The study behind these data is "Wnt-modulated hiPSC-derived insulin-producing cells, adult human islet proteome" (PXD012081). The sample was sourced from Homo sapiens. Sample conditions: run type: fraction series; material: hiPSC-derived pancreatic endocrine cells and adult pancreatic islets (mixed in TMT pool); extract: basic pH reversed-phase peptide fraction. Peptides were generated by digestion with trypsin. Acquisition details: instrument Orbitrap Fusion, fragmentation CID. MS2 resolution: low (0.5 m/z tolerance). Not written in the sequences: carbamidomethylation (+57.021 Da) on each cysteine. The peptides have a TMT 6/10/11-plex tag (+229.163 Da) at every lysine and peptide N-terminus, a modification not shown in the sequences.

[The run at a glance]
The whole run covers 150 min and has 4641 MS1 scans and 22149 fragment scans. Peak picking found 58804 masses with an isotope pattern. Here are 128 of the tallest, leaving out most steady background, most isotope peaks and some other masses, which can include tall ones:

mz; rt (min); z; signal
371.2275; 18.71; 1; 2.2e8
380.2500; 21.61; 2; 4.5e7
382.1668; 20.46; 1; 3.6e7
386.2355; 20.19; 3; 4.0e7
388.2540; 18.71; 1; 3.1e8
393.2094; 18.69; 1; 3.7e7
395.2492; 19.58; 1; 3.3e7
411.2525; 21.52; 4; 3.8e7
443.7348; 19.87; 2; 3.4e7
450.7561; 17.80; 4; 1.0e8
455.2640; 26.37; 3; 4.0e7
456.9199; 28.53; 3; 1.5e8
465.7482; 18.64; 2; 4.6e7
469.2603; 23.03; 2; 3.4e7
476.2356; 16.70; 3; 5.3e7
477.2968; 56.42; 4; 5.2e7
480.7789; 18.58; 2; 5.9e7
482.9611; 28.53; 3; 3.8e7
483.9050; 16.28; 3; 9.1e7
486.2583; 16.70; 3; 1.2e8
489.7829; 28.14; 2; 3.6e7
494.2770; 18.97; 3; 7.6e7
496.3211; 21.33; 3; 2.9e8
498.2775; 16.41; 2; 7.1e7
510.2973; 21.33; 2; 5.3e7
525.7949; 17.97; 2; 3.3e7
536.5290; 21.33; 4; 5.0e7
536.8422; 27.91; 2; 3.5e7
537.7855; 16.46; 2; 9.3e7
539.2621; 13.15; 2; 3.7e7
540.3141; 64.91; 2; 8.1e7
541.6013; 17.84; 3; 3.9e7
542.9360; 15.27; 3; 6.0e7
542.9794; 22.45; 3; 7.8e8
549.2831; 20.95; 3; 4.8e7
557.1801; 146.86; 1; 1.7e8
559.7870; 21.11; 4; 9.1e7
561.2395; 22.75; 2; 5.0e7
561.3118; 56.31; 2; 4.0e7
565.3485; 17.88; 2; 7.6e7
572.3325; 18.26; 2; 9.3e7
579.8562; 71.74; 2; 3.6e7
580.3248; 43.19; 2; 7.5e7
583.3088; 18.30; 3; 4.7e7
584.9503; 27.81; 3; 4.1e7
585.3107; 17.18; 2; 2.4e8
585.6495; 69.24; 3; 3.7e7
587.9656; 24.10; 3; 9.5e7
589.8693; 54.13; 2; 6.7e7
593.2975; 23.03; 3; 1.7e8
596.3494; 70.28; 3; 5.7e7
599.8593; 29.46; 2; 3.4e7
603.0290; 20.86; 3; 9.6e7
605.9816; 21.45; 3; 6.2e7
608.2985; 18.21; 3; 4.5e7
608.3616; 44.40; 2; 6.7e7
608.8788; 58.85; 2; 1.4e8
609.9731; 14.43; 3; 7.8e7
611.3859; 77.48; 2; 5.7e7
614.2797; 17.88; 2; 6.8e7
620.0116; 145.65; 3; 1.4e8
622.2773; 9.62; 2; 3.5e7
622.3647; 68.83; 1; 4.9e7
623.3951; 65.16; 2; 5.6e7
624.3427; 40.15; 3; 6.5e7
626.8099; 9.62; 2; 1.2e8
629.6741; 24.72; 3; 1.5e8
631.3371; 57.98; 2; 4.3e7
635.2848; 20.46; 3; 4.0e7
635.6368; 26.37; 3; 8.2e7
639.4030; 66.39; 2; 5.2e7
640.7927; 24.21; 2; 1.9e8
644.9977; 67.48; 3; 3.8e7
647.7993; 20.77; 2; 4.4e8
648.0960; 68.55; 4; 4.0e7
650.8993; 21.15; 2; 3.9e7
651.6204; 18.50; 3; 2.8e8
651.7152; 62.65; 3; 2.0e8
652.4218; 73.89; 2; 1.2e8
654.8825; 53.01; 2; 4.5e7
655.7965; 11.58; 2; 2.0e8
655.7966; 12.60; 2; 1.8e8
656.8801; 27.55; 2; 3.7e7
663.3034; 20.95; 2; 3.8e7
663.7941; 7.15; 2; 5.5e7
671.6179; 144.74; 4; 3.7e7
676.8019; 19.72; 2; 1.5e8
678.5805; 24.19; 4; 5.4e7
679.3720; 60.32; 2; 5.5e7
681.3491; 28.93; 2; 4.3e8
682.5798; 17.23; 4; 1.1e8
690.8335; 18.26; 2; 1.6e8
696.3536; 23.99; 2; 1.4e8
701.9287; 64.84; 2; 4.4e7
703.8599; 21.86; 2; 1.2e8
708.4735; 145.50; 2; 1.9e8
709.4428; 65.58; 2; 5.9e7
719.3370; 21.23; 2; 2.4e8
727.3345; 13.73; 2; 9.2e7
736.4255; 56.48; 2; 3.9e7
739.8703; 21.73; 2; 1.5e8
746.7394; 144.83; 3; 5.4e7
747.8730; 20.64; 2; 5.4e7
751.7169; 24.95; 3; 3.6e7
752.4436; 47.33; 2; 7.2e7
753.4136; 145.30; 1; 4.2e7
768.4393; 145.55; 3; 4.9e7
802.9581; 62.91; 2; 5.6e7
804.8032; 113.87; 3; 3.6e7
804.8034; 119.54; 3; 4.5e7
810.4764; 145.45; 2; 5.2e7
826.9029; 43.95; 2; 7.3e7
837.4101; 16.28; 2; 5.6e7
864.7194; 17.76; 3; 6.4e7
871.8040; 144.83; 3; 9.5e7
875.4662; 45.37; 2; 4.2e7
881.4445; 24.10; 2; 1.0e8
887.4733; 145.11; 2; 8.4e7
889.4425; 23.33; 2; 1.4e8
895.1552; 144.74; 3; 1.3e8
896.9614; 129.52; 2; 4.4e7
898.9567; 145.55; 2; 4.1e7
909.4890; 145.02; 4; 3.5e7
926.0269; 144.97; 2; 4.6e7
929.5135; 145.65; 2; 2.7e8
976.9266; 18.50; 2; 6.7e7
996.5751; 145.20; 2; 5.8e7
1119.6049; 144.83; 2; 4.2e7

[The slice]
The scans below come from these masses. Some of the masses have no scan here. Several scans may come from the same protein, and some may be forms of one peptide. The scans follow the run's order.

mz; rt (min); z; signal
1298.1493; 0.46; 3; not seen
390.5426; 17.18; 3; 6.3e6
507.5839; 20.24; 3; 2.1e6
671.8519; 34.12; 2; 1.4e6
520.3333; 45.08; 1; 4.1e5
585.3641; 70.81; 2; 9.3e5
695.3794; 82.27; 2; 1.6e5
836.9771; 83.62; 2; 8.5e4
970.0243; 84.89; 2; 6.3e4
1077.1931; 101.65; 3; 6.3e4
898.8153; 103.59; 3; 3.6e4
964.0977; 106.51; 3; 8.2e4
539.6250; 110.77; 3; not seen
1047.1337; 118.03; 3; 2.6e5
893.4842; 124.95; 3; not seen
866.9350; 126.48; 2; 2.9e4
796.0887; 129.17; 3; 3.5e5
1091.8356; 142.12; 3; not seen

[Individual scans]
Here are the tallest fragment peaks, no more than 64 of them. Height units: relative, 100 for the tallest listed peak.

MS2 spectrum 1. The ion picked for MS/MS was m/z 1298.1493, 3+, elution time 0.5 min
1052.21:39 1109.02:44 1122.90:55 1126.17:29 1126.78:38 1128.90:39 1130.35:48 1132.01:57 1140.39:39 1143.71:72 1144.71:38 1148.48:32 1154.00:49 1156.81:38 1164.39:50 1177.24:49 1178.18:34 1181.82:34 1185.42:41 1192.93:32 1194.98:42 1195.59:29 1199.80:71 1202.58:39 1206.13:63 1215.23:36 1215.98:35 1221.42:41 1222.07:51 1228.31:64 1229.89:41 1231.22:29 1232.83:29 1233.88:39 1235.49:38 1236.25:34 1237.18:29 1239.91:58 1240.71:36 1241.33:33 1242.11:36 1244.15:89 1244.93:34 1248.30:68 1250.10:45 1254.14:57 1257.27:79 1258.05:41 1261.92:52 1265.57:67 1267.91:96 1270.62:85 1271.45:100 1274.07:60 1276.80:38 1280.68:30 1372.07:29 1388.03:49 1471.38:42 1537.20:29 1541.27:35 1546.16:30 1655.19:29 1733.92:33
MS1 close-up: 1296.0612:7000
Ion assignments: no ion series assigned
Top hit: not identified

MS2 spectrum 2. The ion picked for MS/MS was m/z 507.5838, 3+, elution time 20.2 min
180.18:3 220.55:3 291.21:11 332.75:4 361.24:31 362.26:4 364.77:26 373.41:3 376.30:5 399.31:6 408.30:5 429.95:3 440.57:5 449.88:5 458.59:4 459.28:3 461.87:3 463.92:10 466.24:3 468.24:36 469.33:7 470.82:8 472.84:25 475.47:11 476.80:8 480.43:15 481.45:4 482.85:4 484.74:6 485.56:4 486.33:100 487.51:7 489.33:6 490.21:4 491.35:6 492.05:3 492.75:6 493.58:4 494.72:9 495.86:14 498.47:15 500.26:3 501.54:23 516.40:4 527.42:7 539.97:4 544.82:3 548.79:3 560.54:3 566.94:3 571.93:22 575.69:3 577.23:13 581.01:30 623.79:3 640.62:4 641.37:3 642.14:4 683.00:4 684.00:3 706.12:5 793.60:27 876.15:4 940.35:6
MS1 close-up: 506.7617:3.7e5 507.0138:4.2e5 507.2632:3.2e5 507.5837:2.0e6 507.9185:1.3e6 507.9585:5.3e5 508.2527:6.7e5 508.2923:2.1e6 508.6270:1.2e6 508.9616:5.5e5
Ion assignments: 361.24 is y2, 577.23 is y4, 940.35 is y7, 470.82 is y7++, 468.24 is b2, 291.21 is b3++, 364.77 is b4++, 408.30 is b5++, 472.84 is b6++, 516.40 is b7++, 581.01 is b8++, 463.92 is b6-H2O++, 571.93 is b8-H2O++, 501.54 is precursor-H2O+++, 362.26 is y2 isotope, 469.33 is b2 isotope
Top hit: THLM[+15.9949]SESEWR (0.99)
From: Cyclin-dependent kinases regulatory subunit 1 (CKS1B, P61024)

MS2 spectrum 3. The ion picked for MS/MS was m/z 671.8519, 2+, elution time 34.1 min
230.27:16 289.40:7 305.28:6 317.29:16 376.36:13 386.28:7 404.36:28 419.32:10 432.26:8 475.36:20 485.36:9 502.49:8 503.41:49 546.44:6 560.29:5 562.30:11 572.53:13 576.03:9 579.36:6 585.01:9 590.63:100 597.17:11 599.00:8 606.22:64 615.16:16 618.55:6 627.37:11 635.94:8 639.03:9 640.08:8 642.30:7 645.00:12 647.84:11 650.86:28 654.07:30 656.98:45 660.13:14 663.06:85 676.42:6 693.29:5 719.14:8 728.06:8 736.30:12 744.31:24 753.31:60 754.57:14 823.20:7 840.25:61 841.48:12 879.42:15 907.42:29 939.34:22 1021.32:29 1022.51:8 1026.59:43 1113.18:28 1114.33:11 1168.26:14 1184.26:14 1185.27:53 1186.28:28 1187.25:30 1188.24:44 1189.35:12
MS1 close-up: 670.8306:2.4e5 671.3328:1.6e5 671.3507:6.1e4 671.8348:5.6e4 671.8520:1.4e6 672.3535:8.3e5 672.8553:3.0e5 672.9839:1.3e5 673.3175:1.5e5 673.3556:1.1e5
Ion assignments: 599.00 is y4, 753.31 is y6, 840.25 is y7, 939.34 is y8, 1026.59 is y9, 317.29 is b1, 404.36 is b2, 503.41 is b3, 744.31 is b6, 907.42 is b7, 1021.32 is b8, 305.28 is y2-NH3, 736.30 is y6-NH3, 823.20 is y7-NH3, 386.28 is b2-H2O, 485.36 is b3-H2O, 289.40 is a1, 376.36 is a2, 475.36 is a3, 562.30 is a4, 663.06 is precursor-H2O++, 1022.51 is b8 isotope
Top hit: SSVSPGYNFR (0.99)
From: P2X purinoceptor 3 (P2RX3, P56373)

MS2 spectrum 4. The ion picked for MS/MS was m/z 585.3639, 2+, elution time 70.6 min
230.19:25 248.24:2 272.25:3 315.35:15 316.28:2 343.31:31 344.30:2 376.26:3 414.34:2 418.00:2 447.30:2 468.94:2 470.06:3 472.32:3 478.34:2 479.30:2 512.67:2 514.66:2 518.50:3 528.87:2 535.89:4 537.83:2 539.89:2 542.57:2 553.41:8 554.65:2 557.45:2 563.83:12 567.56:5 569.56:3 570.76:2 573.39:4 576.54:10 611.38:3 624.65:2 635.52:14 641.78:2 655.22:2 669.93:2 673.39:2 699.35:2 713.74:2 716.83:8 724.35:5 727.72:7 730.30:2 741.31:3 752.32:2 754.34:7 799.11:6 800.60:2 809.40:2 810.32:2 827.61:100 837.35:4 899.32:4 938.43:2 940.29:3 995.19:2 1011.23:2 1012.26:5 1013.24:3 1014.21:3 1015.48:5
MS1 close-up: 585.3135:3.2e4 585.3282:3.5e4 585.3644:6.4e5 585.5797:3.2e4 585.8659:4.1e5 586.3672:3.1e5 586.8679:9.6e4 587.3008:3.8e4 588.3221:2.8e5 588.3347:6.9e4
Ion assignments: 730.30 is y8, 827.61 is y9, 343.31 is b1, 611.38 is b5, 724.35 is b6, 315.35 is a1, 576.54 is precursor-H2O++
Top hit: LPGGGILTGR (0.99)
From: P2X purinoceptor 3 (P2RX3, P56373)

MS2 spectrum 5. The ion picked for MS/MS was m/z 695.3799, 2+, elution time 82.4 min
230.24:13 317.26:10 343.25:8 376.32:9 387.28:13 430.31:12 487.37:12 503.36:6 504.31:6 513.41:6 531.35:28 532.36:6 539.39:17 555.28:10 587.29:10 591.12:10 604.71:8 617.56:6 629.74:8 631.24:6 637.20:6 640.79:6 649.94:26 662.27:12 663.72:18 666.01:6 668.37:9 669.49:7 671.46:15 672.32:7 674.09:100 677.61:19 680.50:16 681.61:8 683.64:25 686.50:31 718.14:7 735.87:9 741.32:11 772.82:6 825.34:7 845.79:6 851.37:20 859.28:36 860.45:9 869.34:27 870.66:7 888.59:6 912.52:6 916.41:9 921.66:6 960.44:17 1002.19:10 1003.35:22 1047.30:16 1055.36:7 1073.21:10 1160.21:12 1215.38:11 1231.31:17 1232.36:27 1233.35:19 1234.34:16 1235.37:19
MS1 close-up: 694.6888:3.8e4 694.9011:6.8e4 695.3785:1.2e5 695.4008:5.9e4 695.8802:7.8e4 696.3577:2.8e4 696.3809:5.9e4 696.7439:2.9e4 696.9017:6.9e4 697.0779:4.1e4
Ion assignments: 859.28 is y6, 960.44 is y7, 317.26 is b1, 430.31 is b2, 531.35 is b3, 741.32 is b5, 869.34 is b6, 631.24 is y4-H2O, 513.41 is b3-H2O, 851.37 is b6-H2O, 503.36 is a3, 686.50 is precursor-H2O++, 532.36 is b3 isotope, 860.45 is y6 isotope
Top hit: SLTPLQWCR (0.99)
From: SLAIN motif-containing protein 1 (SLAIN1, Q8ND83)

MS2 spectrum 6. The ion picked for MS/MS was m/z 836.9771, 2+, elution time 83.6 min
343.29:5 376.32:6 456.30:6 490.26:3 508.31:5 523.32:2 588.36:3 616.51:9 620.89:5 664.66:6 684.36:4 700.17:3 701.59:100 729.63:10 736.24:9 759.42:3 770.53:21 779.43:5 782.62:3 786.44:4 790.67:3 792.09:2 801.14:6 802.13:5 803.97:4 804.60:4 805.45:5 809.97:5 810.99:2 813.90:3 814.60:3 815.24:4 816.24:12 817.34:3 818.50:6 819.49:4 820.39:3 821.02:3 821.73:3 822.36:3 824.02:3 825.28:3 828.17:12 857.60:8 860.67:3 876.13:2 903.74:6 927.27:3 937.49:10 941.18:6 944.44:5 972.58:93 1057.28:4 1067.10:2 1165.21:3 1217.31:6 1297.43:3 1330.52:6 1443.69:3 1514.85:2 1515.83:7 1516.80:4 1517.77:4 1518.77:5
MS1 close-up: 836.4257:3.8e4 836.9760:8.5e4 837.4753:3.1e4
Ion assignments: 376.32 is y1, 490.26 is y2, 701.59 is y4, 816.24 is y5, 343.29 is b1, 456.30 is b2, 616.51 is b3, 729.63 is b4, 857.60 is b5, 972.58 is b6, 684.36 is y4-NH3, 588.36 is a3, 828.17 is precursor-H2O++, 817.34 is y5 isotope
Top hit: LLCLQDPNNK (0.99)
From: Lysine-specific demethylase 3A (KDM3A, Q9Y4C1)

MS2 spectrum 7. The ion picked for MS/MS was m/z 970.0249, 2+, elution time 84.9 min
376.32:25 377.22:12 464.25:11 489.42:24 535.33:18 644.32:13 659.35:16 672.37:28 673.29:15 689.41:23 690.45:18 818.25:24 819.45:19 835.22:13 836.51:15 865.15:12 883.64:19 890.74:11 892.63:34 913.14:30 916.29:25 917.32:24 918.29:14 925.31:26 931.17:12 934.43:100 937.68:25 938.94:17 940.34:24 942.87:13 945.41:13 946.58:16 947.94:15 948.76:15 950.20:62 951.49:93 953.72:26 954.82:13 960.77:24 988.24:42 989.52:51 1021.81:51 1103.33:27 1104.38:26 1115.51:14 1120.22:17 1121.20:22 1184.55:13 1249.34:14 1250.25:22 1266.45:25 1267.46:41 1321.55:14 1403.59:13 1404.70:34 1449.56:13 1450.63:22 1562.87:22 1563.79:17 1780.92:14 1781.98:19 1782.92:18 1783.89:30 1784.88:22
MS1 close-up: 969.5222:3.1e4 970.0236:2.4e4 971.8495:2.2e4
Ion assignments: 689.41 is y4, 818.25 is y5, 988.24 is y7, 1103.33 is y8, 1266.45 is y9, 1403.59 is y10, 464.25 is b2, 535.33 is b3, 835.22 is b5, 950.20 is b6, 1120.22 is b8, 1249.34 is b9, 1449.56 is b11, 672.37 is b4 or y4-NH3
Top hit: FSAHYDAVEAELK isolated at M+1 (0.99)
From: Protein FAM50A (FAM50A, Q14320) (or a close relative)

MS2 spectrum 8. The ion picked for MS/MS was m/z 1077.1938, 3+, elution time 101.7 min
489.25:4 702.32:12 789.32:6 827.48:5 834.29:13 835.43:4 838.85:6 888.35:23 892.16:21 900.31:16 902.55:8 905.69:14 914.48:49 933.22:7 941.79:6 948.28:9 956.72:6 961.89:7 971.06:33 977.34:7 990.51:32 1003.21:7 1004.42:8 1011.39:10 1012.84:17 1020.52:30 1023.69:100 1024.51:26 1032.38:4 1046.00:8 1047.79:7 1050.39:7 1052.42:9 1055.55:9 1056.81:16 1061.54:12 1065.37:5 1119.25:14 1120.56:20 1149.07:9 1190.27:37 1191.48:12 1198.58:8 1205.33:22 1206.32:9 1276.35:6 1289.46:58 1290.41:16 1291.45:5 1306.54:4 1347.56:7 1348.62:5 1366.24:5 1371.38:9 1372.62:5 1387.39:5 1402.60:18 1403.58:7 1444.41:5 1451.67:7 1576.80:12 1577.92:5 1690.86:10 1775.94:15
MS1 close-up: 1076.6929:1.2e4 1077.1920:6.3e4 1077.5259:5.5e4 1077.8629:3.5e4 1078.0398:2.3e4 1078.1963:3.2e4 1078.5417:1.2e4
Ion assignments: 489.25 is y4, 834.29 is y7, 990.51 is y9, 1119.25 is y10, 1190.27 is y11, 1289.46 is y12, 1402.60 is y13, 827.48 is y15++, 941.79 is y17++, 977.34 is y18++, 1012.84 is y19++, 702.32 is b4, 789.32 is b5, 902.55 is b6, 1205.33 is b9, 1276.35 is b10, 1347.56 is b11, 1576.80 is b13, 1690.86 is b14, 914.48 is b15++, 971.06 is b16++, 1020.52 is b17++, 1120.56 is b19++, 1149.07 is b20++, 1198.58 is b21++, 1306.54 is b23++, 1371.38 is b24++, 1061.54 is y20-H2O++, 961.89 is b16-H2O++, 1011.39 is b17-H2O++, 905.69 is b15-H2O++ or b15-NH3++, 1004.42 is y19-NH3++ or y19-H2O++, 835.43 is y7 isotope, 1206.32 is b9 isotope, 1290.41 is y12 isotope, 1348.62 is b11 isotope, 1403.58 is y13 isotope, 1577.92 is b13 isotope
Top hit: LTEESLTSDAANDNHIVAEGVSEESLNR (0.99)
From: Tetratricopeptide repeat protein 39C (TTC39C, Q8N584)

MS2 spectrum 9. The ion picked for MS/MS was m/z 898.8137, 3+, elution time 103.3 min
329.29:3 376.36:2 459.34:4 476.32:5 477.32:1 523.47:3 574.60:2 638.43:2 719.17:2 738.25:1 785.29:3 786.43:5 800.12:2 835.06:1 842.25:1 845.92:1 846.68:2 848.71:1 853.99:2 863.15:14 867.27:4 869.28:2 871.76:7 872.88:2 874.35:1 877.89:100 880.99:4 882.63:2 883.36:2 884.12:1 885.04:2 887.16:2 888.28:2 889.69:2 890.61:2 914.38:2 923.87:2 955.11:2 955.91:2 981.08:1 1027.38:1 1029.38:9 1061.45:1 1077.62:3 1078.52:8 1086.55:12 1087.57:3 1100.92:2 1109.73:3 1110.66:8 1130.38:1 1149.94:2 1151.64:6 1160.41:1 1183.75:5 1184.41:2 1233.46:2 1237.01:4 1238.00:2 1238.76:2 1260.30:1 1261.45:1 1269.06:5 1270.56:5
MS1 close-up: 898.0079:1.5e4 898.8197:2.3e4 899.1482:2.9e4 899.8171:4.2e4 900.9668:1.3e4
Ion assignments: 523.47 is y2, 1110.66 is y5, 1183.75 is y16++, 329.29 is b1, 476.32 is b2, 1029.38 is b14++, 1086.55 is b15++, 1077.62 is b15-H2O++, 477.32 is b2 isotope
Top hit: VFPPDEIEQVSNKDDM[+15.9949]K (0.99)
From: Mitochondrial carrier homolog 1 (MTCH1, Q9NZJ7)

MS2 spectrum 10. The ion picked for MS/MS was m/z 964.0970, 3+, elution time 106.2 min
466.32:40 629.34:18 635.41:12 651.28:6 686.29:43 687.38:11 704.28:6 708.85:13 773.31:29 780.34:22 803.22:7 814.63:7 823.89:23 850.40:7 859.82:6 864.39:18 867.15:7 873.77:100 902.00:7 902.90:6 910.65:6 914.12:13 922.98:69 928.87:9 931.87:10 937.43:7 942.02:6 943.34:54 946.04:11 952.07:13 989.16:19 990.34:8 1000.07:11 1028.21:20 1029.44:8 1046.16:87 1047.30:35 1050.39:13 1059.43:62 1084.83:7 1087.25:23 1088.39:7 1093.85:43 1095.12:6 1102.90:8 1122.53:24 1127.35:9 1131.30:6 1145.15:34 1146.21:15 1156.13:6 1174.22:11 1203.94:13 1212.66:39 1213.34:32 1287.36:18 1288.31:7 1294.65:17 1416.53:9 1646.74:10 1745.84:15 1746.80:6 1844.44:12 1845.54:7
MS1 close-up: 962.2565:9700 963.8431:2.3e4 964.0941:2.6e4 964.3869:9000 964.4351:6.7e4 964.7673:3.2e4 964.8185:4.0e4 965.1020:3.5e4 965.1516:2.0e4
Ion assignments: 466.32 is y3, 629.34 is y4, 686.29 is y5, 773.31 is y6, 989.16 is y8, 1046.16 is y9, 1145.15 is y10, 946.04 is y17++, 651.28 is b3, 780.34 is b4, 943.34 is b5, 1087.25 is b7, 1174.22 is b8, 1287.36 is b9, 1416.53 is b10, 708.85 is b10++, 1646.74 is b12, 823.89 is b12++, 1745.84 is b13, 873.77 is b13++, 922.98 is b14++, 1059.43 is b17++, 1102.90 is b18++, 1131.30 is b19++, 1212.66 is b20++, 1294.65 is b21++, 1127.35 is y10-H2O, 814.63 is b12-H2O++, 864.39 is b13-H2O++, 914.12 is b14-H2O++, 1000.07 is b16-H2O++, 1050.39 is b17-H2O++, 1093.85 is b18-H2O++, 1122.53 is b19-H2O++, 1203.94 is b20-H2O++, 687.38 is y5 isotope, 990.34 is y8 isotope, 1047.30 is y9 isotope, 1088.39 is b7 isotope, 1146.21 is y10 isotope, 1288.31 is b9 isotope, 1746.80 is b13 isotope
Top hit: YEEEYGSSLEDDVVGDTSGYYQR (0.99)
From: Annexin A5 (ANXA5, P08758)

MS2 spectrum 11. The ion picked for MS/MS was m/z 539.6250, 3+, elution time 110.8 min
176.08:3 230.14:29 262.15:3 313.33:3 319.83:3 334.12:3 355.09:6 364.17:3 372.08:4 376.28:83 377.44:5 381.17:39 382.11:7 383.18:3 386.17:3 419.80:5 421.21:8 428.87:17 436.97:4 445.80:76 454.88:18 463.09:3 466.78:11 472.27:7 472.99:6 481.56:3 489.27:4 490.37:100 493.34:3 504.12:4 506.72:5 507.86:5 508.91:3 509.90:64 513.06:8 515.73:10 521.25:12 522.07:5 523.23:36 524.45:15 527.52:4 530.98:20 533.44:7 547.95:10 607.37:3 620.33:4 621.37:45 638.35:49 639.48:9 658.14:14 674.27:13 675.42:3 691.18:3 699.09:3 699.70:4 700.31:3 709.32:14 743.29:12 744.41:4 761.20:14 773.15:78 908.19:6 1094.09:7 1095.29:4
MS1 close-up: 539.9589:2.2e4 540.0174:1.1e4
Ion assignments: 376.28 is y1, 523.23 is y2, 262.15 is y2++, 638.35 is y3, 709.32 is y4, 355.09 is y4++, 428.87 is y5++, 472.27 is y6++, 674.27 is b4, 761.20 is b5, 381.17 is b5++, 454.88 is b6++, 490.37 is b7++, 547.95 is b8++, 621.37 is b9++, 620.33 is y3-H2O, 743.29 is b5-H2O, 372.08 is b5-H2O++, 445.80 is b6-H2O++, 377.44 is y1 isotope, 639.48 is y3 isotope, 675.42 is b4 isotope, 744.41 is b5-H2O isotope
Top hit: SDEISFADFK (0.99)
From: Rab3 GTPase-activating protein catalytic subunit (RAB3GAP1, Q15042)

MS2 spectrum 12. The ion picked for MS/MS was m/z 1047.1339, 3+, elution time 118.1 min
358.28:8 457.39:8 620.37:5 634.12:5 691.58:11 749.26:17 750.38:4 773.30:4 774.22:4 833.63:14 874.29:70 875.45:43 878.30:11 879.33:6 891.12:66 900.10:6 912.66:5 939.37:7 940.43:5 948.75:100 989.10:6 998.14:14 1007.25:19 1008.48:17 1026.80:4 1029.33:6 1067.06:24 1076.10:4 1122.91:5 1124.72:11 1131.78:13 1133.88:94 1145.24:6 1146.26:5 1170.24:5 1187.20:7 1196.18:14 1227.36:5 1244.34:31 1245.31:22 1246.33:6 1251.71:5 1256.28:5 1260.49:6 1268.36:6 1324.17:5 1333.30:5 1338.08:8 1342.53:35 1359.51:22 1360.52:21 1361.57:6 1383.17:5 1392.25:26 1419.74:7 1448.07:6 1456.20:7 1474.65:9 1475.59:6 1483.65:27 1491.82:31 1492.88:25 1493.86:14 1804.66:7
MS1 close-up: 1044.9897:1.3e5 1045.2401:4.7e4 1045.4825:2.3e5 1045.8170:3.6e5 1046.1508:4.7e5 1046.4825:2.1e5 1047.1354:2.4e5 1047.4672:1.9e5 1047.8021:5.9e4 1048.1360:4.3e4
Relative to scan 10, this peptide measures about 249.11 Da heavier. Shared peaks include scan 10's y6. Shifted by that mass, divided by the ion's charge: scan 10's b12++ to 948.75 (b14++ here), b13++ to 998.14 (b15++ here).
Ion assignments: 773.30 is y6, 874.29 is y7, 1244.34 is y11, 1359.51 is y12, 1131.78 is y20++, 1196.18 is y21++, 1260.49 is y22++, 1342.53 is y23++, 620.37 is b3, 749.26 is b4, 878.30 is b5, 1007.25 is b6, 891.12 is b13++, 948.75 is b14++, 998.14 is b15++, 1076.10 is b17++, 1133.88 is b18++, 1029.33 is y9-NH3, 939.37 is b14-H2O++, 1067.06 is y19++ or b17-H2O++, 750.38 is b4 isotope, 875.45 is y7 isotope, 879.33 is b5 isotope, 1245.31 is y11 isotope, 1360.52 is y12 isotope
Top hit: QVYEEEYGSSLEDDVVGDTSGYYQR with a sodium ion in place of a proton (+21.982 Da) (unlocalised) (0.90)
From: Annexin A5 (ANXA5, P08758)

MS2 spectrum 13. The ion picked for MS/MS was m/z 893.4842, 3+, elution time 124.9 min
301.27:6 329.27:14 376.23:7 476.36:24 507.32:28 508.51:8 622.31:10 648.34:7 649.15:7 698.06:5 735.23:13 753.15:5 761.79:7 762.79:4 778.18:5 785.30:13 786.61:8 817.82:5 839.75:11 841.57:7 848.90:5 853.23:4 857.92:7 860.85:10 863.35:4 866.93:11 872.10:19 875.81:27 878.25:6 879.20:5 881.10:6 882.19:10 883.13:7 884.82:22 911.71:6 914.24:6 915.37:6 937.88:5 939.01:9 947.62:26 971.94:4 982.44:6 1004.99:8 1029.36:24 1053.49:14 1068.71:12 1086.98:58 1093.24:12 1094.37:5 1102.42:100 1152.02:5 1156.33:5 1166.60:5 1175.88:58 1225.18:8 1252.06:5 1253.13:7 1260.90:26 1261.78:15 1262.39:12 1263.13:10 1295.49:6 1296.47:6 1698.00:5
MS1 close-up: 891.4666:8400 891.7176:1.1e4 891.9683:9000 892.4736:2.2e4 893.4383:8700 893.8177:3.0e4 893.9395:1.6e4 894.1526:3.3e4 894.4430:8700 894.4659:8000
Relative to scan 9, the neutral mass is about 15.99 Da lighter. The peaks in common include scan 9's b1, b2, b14++ and b15++. Shifted by that mass, divided by the ion's charge: scan 9's y2 to 507.32, y16++ to 1175.88.
Ion assignments: 376.23 is y1, 507.32 is y2, 622.31 is y3, 648.34 is y7++, 698.06 is y8++, 761.79 is y9++, 947.62 is y12++, 1004.99 is y13++, 1053.49 is y14++, 1102.42 is y15++, 735.23 is y15+++, 1175.88 is y16++, 329.27 is b1, 476.36 is b2, 785.30 is b5, 1029.36 is b14++, 1086.98 is b15++, 1152.02 is b16++, 1093.24 is y15-H2O++, 1166.60 is y16-H2O++, 301.27 is a1, 508.51 is y2 isotope
Top hit: VFPPDEIEQVSNKDDMK (0.99)
From: Mitochondrial carrier homolog 1 (MTCH1, Q9NZJ7)

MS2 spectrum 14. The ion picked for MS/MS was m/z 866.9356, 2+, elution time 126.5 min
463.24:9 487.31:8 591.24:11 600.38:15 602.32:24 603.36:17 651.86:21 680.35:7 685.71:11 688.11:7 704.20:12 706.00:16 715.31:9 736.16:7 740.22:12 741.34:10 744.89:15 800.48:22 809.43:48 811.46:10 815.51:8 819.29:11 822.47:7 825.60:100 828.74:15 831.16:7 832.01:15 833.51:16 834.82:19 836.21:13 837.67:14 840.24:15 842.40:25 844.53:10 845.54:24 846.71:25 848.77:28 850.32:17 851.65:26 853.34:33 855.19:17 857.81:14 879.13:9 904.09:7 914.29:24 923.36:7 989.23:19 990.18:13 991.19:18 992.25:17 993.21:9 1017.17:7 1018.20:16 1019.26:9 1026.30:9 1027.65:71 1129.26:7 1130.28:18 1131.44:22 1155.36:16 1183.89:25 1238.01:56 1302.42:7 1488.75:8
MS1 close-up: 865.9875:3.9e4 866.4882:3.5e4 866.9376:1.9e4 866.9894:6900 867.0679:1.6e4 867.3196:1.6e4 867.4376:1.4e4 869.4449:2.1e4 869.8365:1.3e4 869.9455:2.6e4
Ion assignments: 706.00 is y6, 819.29 is y7, 487.31 is b3, 600.38 is b4, 1027.65 is b8, 1155.36 is b9, 1302.42 is b10, 1488.75 is b12, 688.11 is y6-H2O, 914.29 is b7 or y8-H2O, 857.81 is precursor-H2O++
Top hit: DAAINSLLQM[+15.9949]GEEP (0.90)
From: Toll-interacting protein (TOLLIP, Q9H0E2)

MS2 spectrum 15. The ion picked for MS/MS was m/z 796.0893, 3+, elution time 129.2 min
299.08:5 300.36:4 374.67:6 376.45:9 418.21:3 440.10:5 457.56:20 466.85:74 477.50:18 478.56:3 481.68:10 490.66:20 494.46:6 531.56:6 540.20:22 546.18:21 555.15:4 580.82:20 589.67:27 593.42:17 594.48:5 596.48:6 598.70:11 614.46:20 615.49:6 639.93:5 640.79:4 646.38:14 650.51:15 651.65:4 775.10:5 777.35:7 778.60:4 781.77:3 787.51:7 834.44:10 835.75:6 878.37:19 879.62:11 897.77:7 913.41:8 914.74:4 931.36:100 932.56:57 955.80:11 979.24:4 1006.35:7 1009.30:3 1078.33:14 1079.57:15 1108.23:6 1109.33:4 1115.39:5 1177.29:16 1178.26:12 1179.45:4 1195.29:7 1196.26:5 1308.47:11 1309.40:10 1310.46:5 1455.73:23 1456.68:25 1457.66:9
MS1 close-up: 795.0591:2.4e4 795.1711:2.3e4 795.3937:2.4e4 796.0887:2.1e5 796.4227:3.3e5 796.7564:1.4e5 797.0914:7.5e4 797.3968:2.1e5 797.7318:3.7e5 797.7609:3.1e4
Ion assignments: 376.45 is y1, 477.50 is y2, 614.46 is y3, 777.35 is y4, 834.44 is y5, 931.36 is y6, 639.93 is y9++, 897.77 is y14++, 494.46 is b2, 593.42 is b3, 650.51 is b4, 878.37 is b6, 1308.47 is b10, 1455.73 is b11, 955.80 is b15++, 913.41 is y6-H2O, 598.70 is b9++ or y14+++, 478.56 is y2 isotope, 594.48 is b3 isotope, 615.49 is y3 isotope, 651.65 is b4 isotope, 932.56 is y6 isotope, 1309.40 is b10 isotope, 1456.68 is b11 isotope
Top hit: TYVGPMTESLFPGYHTK (0.99)
From: Multifunctional procollagen lysine hydroxylase and glycosyltransferase LH3 (PLOD3, O60568)

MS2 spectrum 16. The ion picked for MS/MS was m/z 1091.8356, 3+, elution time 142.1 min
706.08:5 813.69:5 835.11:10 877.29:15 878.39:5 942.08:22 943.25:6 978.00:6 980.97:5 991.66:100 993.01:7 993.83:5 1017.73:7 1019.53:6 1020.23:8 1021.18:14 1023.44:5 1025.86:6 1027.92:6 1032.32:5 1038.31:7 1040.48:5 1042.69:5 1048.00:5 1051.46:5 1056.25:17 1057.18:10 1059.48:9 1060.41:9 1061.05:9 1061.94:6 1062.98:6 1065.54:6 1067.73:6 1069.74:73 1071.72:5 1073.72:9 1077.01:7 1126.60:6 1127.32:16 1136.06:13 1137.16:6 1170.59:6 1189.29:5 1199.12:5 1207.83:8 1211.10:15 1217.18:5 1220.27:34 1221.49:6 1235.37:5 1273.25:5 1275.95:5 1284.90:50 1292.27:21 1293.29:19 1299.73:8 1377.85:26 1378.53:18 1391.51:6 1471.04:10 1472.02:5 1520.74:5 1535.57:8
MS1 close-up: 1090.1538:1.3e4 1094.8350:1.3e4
Ion assignments: 706.08 is y7, 835.11 is y8, 1021.18 is y10, 1136.06 is y11, 1235.37 is y12, 1292.27 is y13, 877.29 is b11++, 942.08 is b12++, 991.66 is b13++, 1069.74 is b15++, 1127.32 is b16++, 1170.59 is b17++, 1220.27 is b18++, 1284.90 is b19++, 1377.85 is b21++, 1471.04 is b23++, 1060.41 is b15-H2O++, 1211.10 is b18-H2O++, 1137.16 is y11 isotope, 1293.29 is y13 isotope
Top hit: EDMAALEKDYEEVGVDSVEGEGEEEG (0.99)
From: Tubulin alpha-1A chain (TUBA1A, Q71U36) (or a close relative)

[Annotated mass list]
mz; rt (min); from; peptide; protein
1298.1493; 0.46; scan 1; not assigned; -
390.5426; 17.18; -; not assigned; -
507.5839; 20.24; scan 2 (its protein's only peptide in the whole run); THLM[+15.9949]SESEWR; CKS1B (rests on one peptide)
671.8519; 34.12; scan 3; SSVSPGYNFR; P2RX3
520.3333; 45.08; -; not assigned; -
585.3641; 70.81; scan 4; LPGGGILTGR; P2RX3
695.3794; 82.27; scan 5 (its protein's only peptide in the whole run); SLTPLQWCR; SLAIN1 (rests on one peptide)
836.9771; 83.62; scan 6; LLCLQDPNNK; KDM3A
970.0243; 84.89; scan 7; FSAHYDAVEAELK isolated at M+1; FAM50A (or a close relative)
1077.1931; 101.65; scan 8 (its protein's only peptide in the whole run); LTEESLTSDAANDNHIVAEGVSEESLNR; TTC39C (rests on one peptide)
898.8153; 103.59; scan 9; VFPPDEIEQVSNKDDM[+15.9949]K; MTCH1
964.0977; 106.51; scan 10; YEEEYGSSLEDDVVGDTSGYYQR; ANXA5
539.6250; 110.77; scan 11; SDEISFADFK; RAB3GAP1
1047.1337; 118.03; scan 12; QVYEEEYGSSLEDDVVGDTSGYYQR + a sodium ion in place of a proton (+21.982 Da) (site open); ANXA5
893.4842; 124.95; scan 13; VFPPDEIEQVSNKDDMK; MTCH1
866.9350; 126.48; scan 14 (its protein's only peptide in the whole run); DAAINSLLQM[+15.9949]GEEP; TOLLIP (rests on one peptide)
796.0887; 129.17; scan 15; TYVGPMTESLFPGYHTK; PLOD3
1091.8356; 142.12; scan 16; EDMAALEKDYEEVGVDSVEGEGEEEG; TUBA1A (or a close relative)

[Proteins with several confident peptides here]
- Scans 3 and 4: 2 peptides of P2X purinoceptor 3 (P2RX3, P56373). These scans cover residues 127-136 and 272-281 of its 397 residues.
- Scans 10 and 12: 2 peptides of Annexin A5 (ANXA5, P08758). These scans cover residues 127-151 of its 320 residues.